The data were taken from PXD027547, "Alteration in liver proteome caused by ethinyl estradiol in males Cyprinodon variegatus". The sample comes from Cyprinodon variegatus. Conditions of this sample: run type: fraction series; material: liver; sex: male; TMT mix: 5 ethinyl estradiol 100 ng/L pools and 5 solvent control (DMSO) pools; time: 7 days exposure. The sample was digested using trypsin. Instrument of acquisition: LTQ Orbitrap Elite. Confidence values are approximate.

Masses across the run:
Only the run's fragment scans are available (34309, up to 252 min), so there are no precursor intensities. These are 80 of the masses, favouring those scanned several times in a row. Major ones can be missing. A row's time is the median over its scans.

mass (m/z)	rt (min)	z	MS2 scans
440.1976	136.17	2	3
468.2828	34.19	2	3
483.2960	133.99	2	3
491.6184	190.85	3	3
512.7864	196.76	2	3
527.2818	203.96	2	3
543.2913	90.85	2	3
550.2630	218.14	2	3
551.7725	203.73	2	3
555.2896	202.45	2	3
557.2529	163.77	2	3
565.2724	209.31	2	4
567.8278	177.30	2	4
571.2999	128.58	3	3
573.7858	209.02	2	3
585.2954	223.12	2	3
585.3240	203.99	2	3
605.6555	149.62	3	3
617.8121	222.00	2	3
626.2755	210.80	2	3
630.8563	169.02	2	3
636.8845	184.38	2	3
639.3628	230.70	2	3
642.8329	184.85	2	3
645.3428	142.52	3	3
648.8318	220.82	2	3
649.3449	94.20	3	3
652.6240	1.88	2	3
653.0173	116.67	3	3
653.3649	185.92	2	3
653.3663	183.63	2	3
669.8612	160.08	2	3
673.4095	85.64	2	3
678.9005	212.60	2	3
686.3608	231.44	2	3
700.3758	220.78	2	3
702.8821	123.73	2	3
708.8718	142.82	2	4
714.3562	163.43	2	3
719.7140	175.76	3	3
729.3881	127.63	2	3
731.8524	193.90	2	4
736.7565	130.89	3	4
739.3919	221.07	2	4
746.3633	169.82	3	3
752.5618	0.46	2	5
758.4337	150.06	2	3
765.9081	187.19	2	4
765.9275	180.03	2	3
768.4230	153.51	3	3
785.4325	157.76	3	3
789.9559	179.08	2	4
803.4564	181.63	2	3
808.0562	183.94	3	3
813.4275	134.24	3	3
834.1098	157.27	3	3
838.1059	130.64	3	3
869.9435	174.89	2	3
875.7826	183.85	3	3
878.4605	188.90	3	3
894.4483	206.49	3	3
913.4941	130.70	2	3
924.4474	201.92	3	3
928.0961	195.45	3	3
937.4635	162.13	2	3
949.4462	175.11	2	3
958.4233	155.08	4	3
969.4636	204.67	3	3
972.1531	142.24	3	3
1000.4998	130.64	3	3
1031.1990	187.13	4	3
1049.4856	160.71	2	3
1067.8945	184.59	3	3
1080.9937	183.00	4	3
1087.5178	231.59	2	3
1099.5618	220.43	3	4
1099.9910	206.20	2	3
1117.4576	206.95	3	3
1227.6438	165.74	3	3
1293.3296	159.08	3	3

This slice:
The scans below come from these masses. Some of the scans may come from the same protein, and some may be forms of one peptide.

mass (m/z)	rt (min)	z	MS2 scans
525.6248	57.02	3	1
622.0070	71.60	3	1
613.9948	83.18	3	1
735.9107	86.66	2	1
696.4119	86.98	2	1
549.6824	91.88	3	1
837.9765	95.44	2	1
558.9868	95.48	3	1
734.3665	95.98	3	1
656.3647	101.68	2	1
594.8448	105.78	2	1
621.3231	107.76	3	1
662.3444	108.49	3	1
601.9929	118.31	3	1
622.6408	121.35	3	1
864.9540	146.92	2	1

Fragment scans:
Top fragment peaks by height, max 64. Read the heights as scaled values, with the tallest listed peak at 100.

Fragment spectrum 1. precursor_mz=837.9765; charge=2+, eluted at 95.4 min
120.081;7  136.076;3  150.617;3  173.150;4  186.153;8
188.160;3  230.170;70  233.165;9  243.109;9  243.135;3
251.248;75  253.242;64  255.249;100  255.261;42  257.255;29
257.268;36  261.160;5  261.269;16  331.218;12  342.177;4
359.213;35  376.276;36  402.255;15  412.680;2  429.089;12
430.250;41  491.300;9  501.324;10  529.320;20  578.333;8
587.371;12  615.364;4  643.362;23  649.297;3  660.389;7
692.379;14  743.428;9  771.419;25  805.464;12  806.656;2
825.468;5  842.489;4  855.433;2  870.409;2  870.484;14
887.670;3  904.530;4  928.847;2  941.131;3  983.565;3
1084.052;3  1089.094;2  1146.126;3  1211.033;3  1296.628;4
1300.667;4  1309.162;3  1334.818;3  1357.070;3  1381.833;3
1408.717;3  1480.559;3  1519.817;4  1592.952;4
Peaks accounted for: 376.276 [y1+] | 491.300 [y2+] | 578.333 [y3+] | 692.379 [y4+] | 805.464 [y5+] | 904.530 [y6+] | 359.213 [b1+] | 430.250 [b2+] | 529.320 [b3+] | 643.362 [b4+] | 771.419 [b5+] | 870.484 [b6+] | 983.565 [b7+] | 331.218 [a1+] | 402.255 [a2+] | 501.324 [a3+] | 615.364 [a4+] | 743.428 [a5+] | 842.489 [a6+] | 342.177 [VNQ internal] | 230.170 [cleaved tag]
Rank 1: (+229.16)-EAVNQVLNSDK(+229.16)
P(correct): 99%

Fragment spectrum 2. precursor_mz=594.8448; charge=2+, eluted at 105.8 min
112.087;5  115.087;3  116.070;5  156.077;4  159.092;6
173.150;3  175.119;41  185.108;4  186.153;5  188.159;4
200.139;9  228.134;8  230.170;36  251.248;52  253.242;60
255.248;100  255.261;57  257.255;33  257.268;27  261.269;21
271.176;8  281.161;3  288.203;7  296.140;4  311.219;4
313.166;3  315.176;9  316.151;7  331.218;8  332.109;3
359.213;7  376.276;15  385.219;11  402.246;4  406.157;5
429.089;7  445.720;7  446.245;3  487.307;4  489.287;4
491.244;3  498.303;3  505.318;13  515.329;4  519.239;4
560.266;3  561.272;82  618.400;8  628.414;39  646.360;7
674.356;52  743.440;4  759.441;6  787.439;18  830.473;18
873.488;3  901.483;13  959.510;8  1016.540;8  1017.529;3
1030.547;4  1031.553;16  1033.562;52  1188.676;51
Peaks accounted for: 175.119 [y1+] | 288.203 [y2+] | 402.246 [y3+] | 515.329 [y4+] | 628.414 [y5+] | 743.440 [y6+] | 830.473 [y7+] | 359.213 [b1+] | 446.245 [b2+] | 561.272 [b3+] | 674.356 [b4+] | 787.439 [b5+] | 901.483 [b6+] | 271.176 [y2-NH3+] | 385.219 [y3-NH3+] | 498.303 [y4-NH3+] | 331.218 [a1+] | 646.360 [a4+] | 759.441 [a5+] | 873.488 [a6+] | 1188.676 [parent+] | 316.151 [SDL internal] | 112.087 [Imm-R-NH3] | 230.170 [cleaved tag]
Rank 1: (+229.16)-ESDLLNLR
P(correct): 99%

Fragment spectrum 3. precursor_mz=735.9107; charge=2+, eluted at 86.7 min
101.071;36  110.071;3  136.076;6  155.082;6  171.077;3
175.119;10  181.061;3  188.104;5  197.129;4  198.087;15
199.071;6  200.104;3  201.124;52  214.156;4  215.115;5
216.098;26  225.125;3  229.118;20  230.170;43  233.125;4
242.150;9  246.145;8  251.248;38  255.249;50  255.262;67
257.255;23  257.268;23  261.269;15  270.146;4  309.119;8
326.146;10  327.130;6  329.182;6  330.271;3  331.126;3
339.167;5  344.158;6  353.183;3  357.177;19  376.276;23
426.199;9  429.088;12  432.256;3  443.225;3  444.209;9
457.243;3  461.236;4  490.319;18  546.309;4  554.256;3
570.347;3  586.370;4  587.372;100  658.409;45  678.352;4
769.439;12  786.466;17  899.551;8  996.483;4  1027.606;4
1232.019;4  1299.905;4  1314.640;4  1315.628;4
Peaks accounted for: 376.276 [y1+] | 490.319 [y2+] | 587.372 [y3+] | 658.409 [y4+] | 786.466 [y5+] | 899.551 [y6+] | 1027.606 [y7+] | 229.118 [b2+] | 357.177 [b3+] | 444.209 [b4+] | 570.347 [y3-NH3+] | 769.439 [y5-NH3+] | 339.167 [b3-H2O+] | 426.199 [b4-H2O+] | 554.256 [b5-H2O+] | 201.124 [a2+] | 329.182 [a3+] | 188.104 [QS-CO internal] | 198.087 [QS-H2O internal] | 200.104 [QA internal] | 214.156 [LQ-CO internal] | 216.098 [QS internal] | 242.150 [LQ internal] | 326.146 [QSQ-H2O internal] | 344.158 [QSQ internal] | 457.243 [LQSQ internal] | 101.071 [Imm-Q] | 230.170 [cleaved tag]
Rank 1: DLQSQIQAPNK(+229.16)
P(correct): 99%

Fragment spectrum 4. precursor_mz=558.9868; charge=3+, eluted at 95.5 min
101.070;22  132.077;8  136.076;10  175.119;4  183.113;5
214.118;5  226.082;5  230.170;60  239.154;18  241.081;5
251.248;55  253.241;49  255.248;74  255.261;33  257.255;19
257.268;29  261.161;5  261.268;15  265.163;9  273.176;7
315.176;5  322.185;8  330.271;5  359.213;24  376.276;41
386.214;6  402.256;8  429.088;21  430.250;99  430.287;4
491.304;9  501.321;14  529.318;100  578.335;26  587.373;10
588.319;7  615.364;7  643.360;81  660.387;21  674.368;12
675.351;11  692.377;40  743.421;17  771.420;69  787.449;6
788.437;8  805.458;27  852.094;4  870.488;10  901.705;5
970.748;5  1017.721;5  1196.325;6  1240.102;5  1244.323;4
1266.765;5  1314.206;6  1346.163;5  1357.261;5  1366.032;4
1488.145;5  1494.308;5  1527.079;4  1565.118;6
Same neutral mass as scan 1, in a different charge state and at about the same time. Shared peaks include scan 1's b4+, b5+, b6+, y1+, y2+, y3+, y4+ and y5+.
Peaks accounted for: 376.276 [y1+] | 491.304 [y2+] | 578.335 [y3+] | 692.377 [y4+] | 805.458 [y5+] | 359.213 [b1+] | 430.250 [b2+] | 529.318 [b3+] | 643.360 [b4+] | 771.420 [b5+] | 870.488 [b6+] | 674.368 [y4-H2O+] | 675.351 [y4-NH3+] | 787.449 [y5-H2O+] | 788.437 [y5-NH3+] | 402.256 [a2+] | 501.321 [a3+] | 615.364 [a4+] | 743.421 [a5+] | 214.118 [VN internal] | 101.070 [Imm-Q] | 230.170 [cleaved tag]
Rank 1: (+229.16)-EAVNQVLNSDK(+229.16)
P(correct): 99%

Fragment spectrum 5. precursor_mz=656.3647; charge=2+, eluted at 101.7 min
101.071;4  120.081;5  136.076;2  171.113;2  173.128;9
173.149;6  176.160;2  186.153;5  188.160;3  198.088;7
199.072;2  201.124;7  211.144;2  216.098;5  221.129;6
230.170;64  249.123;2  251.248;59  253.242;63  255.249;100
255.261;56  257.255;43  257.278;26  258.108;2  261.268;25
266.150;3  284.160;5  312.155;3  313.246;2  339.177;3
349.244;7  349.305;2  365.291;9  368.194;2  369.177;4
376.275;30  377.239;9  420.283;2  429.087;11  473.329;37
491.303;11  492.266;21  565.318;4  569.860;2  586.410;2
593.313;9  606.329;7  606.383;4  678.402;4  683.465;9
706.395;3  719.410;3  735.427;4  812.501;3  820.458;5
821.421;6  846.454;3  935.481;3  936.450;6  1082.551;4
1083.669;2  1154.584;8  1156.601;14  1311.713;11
Peaks accounted for: 376.275 [y1+] | 491.303 [y2+] | 606.329 [y3+] | 719.410 [y4+] | 820.458 [y5+] | 935.481 [y6+] | 377.239 [b1+] | 492.266 [b2+] | 593.313 [b3+] | 706.395 [b4+] | 821.421 [b5+] | 936.450 [b6+] | 349.244 [a1+] | 565.318 [a3+] | 678.402 [a4+] | 1311.713 [parent+] | 120.081 [Imm-F] | 230.170 [cleaved tag]
Rank 1: (+229.16)-FDTIDDK(+229.16)
P(correct): 99%

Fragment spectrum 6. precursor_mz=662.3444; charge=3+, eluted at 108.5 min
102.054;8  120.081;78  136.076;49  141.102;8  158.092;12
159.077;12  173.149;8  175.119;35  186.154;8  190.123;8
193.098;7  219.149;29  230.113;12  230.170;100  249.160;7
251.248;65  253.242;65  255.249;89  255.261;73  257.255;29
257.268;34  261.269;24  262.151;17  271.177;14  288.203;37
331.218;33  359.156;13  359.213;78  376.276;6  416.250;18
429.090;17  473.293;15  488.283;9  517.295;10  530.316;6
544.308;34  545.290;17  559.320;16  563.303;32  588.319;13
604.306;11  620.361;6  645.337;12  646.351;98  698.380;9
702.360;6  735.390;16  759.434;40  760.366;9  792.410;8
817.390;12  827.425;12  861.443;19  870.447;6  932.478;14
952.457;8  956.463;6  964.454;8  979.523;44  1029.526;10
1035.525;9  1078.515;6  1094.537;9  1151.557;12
Peaks accounted for: 175.119 [y1+] | 262.151 [y2+] | 604.306 [y5+] | 861.443 [y8+] | 932.478 [y9+] | 1029.526 [y10+] | 416.250 [b1+] | 544.308 [b2+] | 698.380 [b4+] | 827.425 [b5+] | 956.463 [b6+] | 158.092 [y1-NH3+] | 102.054 [Imm-E] | 230.170 [cleaved tag]
Rank 1: (+229.16)-WQPGEEPAGSIVQDSR
P(correct): 90%

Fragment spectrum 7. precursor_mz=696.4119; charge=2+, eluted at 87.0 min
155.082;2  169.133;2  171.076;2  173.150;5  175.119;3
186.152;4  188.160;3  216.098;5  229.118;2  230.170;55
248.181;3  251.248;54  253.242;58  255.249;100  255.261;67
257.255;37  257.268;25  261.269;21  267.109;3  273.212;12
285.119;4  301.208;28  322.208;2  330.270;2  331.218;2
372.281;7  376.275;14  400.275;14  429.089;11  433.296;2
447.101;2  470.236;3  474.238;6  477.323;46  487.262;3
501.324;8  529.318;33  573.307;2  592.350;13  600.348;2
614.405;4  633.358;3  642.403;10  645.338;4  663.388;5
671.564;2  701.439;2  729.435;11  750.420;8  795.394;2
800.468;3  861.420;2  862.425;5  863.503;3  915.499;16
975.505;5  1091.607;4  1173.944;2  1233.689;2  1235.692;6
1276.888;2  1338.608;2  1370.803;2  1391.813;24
Peaks accounted for: 376.275 [y1+] | 477.323 [y2+] | 592.350 [y3+] | 663.388 [y4+] | 750.420 [y5+] | 863.503 [y6+] | 1091.607 [y8+] | 301.208 [b1+] | 400.275 [b2+] | 529.318 [b3+] | 642.403 [b4+] | 729.435 [b5+] | 800.468 [b6+] | 915.499 [b7+] | 273.212 [a1+] | 372.281 [a2+] | 501.324 [a3+] | 614.405 [a4+] | 701.439 [a5+] | 1391.813 [parent+] | 230.170 [cleaved tag]
Rank 1: (+229.16)-AVELSAN(+0.98)TK(+229.16)
P(correct): 99%

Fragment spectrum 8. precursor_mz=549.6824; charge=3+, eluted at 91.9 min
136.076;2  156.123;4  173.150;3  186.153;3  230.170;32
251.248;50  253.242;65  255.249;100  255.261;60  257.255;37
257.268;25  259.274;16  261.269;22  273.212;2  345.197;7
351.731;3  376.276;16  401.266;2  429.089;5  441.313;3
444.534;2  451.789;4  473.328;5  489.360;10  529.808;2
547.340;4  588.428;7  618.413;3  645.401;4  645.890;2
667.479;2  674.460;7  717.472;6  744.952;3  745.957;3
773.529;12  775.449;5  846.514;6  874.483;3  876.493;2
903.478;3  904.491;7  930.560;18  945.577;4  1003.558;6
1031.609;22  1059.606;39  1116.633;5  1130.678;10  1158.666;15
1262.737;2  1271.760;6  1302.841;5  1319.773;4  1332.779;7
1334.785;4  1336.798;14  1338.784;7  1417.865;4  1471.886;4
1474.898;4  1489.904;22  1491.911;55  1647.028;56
Peaks accounted for: 376.276 [y1+] | 489.360 [y2+] | 588.428 [y3+] | 717.472 [y4+] | 846.514 [y5+] | 945.577 [y6+] | 1302.841 [y7+] | 345.197 [b1+] | 351.731 [b2++] | 401.266 [b3++] | 930.560 [b4+] | 1059.606 [b5+] | 1158.666 [b6+] | 1271.760 [b7+] | 674.460 [a2+] | 773.529 [a3+] | 1031.609 [a5+] | 1130.678 [a6+] | 1647.028 [parent+] | 230.170 [cleaved tag]
Rank 1: (+229.16)-DK(+229.16)VEEVLK(+229.16)
P(correct): 99%

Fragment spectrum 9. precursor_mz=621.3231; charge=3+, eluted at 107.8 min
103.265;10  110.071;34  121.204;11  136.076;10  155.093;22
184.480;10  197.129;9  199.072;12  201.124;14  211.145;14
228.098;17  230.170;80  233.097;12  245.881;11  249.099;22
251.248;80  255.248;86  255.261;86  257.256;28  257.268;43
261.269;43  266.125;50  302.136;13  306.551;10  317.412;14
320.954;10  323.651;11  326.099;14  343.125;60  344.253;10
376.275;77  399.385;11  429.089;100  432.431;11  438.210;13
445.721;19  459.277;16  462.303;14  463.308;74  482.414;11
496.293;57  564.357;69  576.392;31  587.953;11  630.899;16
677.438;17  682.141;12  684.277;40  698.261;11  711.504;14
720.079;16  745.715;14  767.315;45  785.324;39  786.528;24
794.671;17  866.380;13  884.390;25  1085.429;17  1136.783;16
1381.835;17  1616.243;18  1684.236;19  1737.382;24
Peaks accounted for: 376.275 [y1+] | 463.308 [y2+] | 564.357 [y3+] | 677.438 [y4+] | 266.125 [b2+] | 438.210 [b4+] | 684.277 [b6+] | 785.324 [b7+] | 884.390 [b8+] | 249.099 [b2-NH3+] | 767.315 [b7-H2O+] | 866.380 [b8-H2O+] | 302.136 [VSD internal] | 110.071 [Imm-H] | 230.170 [cleaved tag]
Rank 1: HQATMDTVVSDLTSK(+229.16)
P(correct): 99%

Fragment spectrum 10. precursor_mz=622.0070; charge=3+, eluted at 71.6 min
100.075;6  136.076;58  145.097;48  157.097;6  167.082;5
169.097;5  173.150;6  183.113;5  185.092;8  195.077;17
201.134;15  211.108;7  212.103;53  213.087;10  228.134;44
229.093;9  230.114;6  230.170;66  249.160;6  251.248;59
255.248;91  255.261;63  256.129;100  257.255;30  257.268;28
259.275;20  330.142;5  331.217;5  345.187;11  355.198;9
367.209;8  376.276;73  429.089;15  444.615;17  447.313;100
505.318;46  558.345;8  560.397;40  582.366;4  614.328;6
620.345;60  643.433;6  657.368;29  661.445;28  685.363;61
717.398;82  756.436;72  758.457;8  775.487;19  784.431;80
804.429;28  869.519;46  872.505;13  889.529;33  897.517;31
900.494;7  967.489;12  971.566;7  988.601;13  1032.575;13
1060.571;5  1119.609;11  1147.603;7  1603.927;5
Peaks accounted for: 376.276 [y1+] | 505.318 [y2+] | 620.345 [y3+] | 717.398 [y4+] | 804.429 [y5+] | 967.489 [y6+] | 345.187 [b3+] | 614.328 [b6+] | 685.363 [b7+] | 784.431 [b8+] | 897.517 [b9+] | 1060.571 [b10+] | 1147.603 [b11+] | 657.368 [a7+] | 756.436 [a8+] | 869.519 [a9+] | 1119.609 [a11+] | 136.076 [Imm-Y] | 230.170 [cleaved tag]
Rank 1: TSRPATAVIYSPDEK(+229.16)
P(correct): 99%

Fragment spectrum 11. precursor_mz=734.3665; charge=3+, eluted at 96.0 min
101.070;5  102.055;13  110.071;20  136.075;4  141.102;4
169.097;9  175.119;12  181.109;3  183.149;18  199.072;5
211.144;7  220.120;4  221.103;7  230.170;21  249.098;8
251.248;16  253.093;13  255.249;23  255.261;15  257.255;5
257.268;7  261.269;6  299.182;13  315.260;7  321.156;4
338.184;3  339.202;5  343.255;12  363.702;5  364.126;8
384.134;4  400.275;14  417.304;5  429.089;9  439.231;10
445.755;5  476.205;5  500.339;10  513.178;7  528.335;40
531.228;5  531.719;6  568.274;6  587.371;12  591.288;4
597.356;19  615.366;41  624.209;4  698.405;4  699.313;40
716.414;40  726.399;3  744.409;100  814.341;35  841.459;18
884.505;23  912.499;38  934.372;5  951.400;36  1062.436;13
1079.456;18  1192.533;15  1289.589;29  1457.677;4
Peaks accounted for: 175.119 [y1+] | 338.184 [y2+] | 439.231 [y3+] | 220.120 [y3++] | 568.274 [y4+] | 699.313 [y5+] | 814.341 [y6+] | 951.400 [y7+] | 476.205 [y7++] | 1079.456 [y8+] | 1192.533 [y9+] | 1289.589 [y10+] | 1457.677 [y12+] | 343.255 [b1+] | 400.275 [b2+] | 528.335 [b3+] | 615.366 [b4+] | 744.409 [b5+] | 841.459 [b6+] | 912.499 [b7+] | 321.156 [y2-NH3+] | 934.372 [y7-NH3+] | 1062.436 [y8-NH3+] | 531.228 [y8-H2O++] | 531.719 [y8-NH3++] | 597.356 [b4-H2O+] | 726.399 [b5-H2O+] | 315.260 [a1+] | 500.339 [a3+] | 587.371 [a4+] | 716.414 [a5+] | 884.505 [a7+] | 141.102 [PA-CO internal] | 169.097 [PA internal] | 183.149 [PL-CO internal] | 211.144 [PL internal] | 253.093 [HD internal] | 339.202 [PLQ internal] | 384.134 [HDM internal] | 513.178 [HDME internal] | 591.288 [PLQHD internal] | 101.070 [Imm-Q] | 102.055 [Imm-E] | 110.071 [Imm-H] | 136.075 [Imm-Y] | 230.170 [cleaved tag]
Rank 1: (+229.16)-LGQSEPAPLQHDMETYR
P(correct): 99%

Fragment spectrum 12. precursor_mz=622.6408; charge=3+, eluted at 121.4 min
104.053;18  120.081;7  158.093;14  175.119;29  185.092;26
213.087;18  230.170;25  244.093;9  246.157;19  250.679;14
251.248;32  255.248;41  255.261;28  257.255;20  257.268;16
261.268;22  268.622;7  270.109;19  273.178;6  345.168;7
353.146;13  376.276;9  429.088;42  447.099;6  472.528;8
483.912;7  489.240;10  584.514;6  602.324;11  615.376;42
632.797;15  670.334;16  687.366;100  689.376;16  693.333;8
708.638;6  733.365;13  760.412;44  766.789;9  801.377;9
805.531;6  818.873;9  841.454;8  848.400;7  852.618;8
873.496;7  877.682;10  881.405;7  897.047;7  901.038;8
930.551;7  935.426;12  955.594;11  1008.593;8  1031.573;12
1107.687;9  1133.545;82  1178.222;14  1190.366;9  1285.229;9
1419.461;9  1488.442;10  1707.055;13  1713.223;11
Peaks accounted for: 175.119 [y1+] | 246.157 [y2+] | 489.240 [y4+] | 602.324 [y5+] | 733.365 [y6+] | 848.400 [y7+] | 935.426 [y8+] | 687.366 [b4+] | 1133.545 [b8+] | 632.797 [b9++] | 158.093 [y1-NH3+] | 670.334 [b4-NH3+] | 801.377 [b5-NH3+] | 104.053 [Imm-M] | 230.170 [cleaved tag]
Rank 1: (+229.16)-ARDDMISDMLNEAR
P(correct): 99%

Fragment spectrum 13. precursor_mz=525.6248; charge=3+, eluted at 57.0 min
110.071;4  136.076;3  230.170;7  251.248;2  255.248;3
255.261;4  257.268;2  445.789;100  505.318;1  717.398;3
Peaks accounted for: 505.318 [y2+] | 717.398 [y4+] | 110.071 [Imm-H] | 136.076 [Imm-Y] | 230.170 [cleaved tag]
Rank 1: (+42.01)-ASYHK(+229.16)PDEK(+229.16)
P(correct): 90%

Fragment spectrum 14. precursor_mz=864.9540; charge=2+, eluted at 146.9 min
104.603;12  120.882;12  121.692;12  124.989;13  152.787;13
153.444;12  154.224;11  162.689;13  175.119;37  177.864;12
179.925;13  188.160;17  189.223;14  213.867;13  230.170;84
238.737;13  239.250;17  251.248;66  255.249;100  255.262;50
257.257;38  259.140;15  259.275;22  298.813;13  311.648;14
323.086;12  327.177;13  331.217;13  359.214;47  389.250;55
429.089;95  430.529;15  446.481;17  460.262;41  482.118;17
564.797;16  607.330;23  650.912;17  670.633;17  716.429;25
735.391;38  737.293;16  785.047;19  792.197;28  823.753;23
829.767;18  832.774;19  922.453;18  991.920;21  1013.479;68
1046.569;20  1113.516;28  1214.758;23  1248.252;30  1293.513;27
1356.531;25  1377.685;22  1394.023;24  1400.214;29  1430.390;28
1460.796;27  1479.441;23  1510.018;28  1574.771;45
Peaks accounted for: 175.119 [y1+] | 389.250 [y3+] | 716.429 [y6+] | 359.214 [b1+] | 460.262 [b2+] | 607.330 [b3+] | 735.391 [b4+] | 1013.479 [b6+] | 259.140 [y2-NH3+] | 331.217 [a1+] | 230.170 [cleaved tag]
Rank 1: (+229.16)-ETFQYDLVDLTR
P(correct): 99%

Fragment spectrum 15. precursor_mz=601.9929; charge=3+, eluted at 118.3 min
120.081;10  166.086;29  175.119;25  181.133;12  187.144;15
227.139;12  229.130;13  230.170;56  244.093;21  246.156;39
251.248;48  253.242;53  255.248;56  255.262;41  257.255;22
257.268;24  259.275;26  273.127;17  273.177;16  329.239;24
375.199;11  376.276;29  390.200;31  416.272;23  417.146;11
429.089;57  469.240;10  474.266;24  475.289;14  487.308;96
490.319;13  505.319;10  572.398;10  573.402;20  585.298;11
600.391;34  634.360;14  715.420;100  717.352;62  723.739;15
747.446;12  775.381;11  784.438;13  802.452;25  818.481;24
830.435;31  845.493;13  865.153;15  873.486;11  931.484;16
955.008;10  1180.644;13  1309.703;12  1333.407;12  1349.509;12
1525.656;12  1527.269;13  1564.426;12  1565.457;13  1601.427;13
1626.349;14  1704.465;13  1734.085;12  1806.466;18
Peaks accounted for: 175.119 [y1+] | 246.156 [y2+] | 375.199 [y3+] | 474.266 [y4+] | 717.352 [y6+] | 830.435 [y7+] | 931.484 [y8+] | 329.239 [b1+] | 416.272 [b2+] | 487.308 [b3+] | 600.391 [b4+] | 715.420 [b5+] | 802.452 [b6+] | 873.486 [b7+] | 229.130 [y2-NH3+] | 585.298 [y5-NH3+] | 784.438 [b6-H2O+] | 572.398 [a4+] | 845.493 [a7+] | 230.170 [cleaved tag]
Rank 1: (+229.16)-VSALDSATLDQVEAR
P(correct): 99%

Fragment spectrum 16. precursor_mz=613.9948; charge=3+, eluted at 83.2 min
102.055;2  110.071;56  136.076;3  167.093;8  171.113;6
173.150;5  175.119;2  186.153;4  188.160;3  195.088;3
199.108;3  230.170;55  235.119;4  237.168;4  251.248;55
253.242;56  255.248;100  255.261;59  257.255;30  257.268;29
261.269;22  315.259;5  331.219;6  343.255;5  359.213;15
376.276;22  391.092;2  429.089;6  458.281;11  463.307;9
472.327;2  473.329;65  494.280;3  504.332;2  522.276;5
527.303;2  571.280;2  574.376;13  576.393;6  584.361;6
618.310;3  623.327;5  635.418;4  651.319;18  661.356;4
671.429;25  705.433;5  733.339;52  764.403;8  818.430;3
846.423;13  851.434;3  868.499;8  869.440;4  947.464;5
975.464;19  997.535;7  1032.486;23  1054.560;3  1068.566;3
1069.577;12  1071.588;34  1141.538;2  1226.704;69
Peaks accounted for: 376.276 [y1+] | 473.329 [y2+] | 237.168 [y2++] | 574.376 [y3+] | 671.429 [y4+] | 343.255 [b1+] | 458.281 [b2+] | 618.310 [b3+] | 733.339 [b4+] | 846.423 [b5+] | 975.464 [b6+] | 1032.486 [b7+] | 315.259 [a1+] | 818.430 [a5+] | 947.464 [a6+] | 391.092 [DC(+57.02)D internal] | 102.055 [Imm-E] | 110.071 [Imm-H] | 230.170 [cleaved tag]
Rank 1: (+229.16)-IDC(+57.02)DLEGHPTPK(+229.16)
P(correct): 99%

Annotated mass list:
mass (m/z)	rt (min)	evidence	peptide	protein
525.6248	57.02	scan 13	(+42.01)-ASYHK(+229.16)PDEK(+229.16)	Transketolase (A0A3Q2CQS2)
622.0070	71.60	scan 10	TSRPATAVIYSPDEK(+229.16)	Transketolase (A0A3Q2CQS2)
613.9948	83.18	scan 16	(+229.16)-IDC(+57.02)DLEGHPTPK(+229.16)	Transketolase (A0A3Q2CQS2)
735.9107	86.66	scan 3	DLQSQIQAPNK(+229.16)	Transketolase (A0A3Q2CQS2)
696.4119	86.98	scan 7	(+229.16)-AVELSAN(+0.98)TK(+229.16)	Transketolase (A0A3Q2CQS2)
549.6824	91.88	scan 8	(+229.16)-DK(+229.16)VEEVLK(+229.16)	Transketolase (A0A3Q2CQS2)
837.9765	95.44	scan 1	(+229.16)-EAVNQVLNSDK(+229.16)	Receptor expression-enhancing protein (A0A3Q2EC91)
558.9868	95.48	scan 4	(+229.16)-EAVNQVLNSDK(+229.16)	Receptor expression-enhancing protein (A0A3Q2EC91)
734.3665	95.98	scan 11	(+229.16)-LGQSEPAPLQHDMETYR	Transketolase (A0A3Q2CQS2)
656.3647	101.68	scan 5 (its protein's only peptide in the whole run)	(+229.16)-FDTIDDK(+229.16)	SRP receptor subunit alpha (A0A3Q2DDF1) (rests on one peptide)
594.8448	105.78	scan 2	(+229.16)-ESDLLNLR	Transketolase (A0A3Q2CQS2)
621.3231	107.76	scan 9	HQATMDTVVSDLTSK(+229.16)	Receptor expression-enhancing protein (A0A3Q2EC91)
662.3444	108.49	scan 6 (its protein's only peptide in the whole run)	(+229.16)-WQPGEEPAGSIVQDSR	Ubiquitin carboxyl-terminal hydrolase (A0A3Q2D613) (rests on one peptide)
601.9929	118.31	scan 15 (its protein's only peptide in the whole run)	(+229.16)-VSALDSATLDQVEAR	Dynactin 2 (p50) (A0A3Q2DYF6) (rests on one peptide)
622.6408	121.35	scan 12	(+229.16)-ARDDMISDMLNEAR	ATPase H+ transporting V1 subunit E1b (A0A3Q2D2X3)
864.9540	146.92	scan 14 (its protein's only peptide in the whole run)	(+229.16)-ETFQYDLVDLTR	Alpha-N-acetylglucosaminidase (A0A3Q2FPF7) (rests on one peptide)

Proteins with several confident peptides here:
- Scans 1, 4 and 9: 2 peptides of Receptor expression-enhancing protein (A0A3Q2EC91). These scans cover residues 147-161 and 172-182 of its 184 residues.
- Scans 2, 3, 7, 8, 10, 11, 13 and 16: 8 peptides of Transketolase (A0A3Q2CQS2). These scans cover residues 2-10, 94-101, 103-114, 187-203, 268-286, 461-469 and 476-490 of its 626 residues.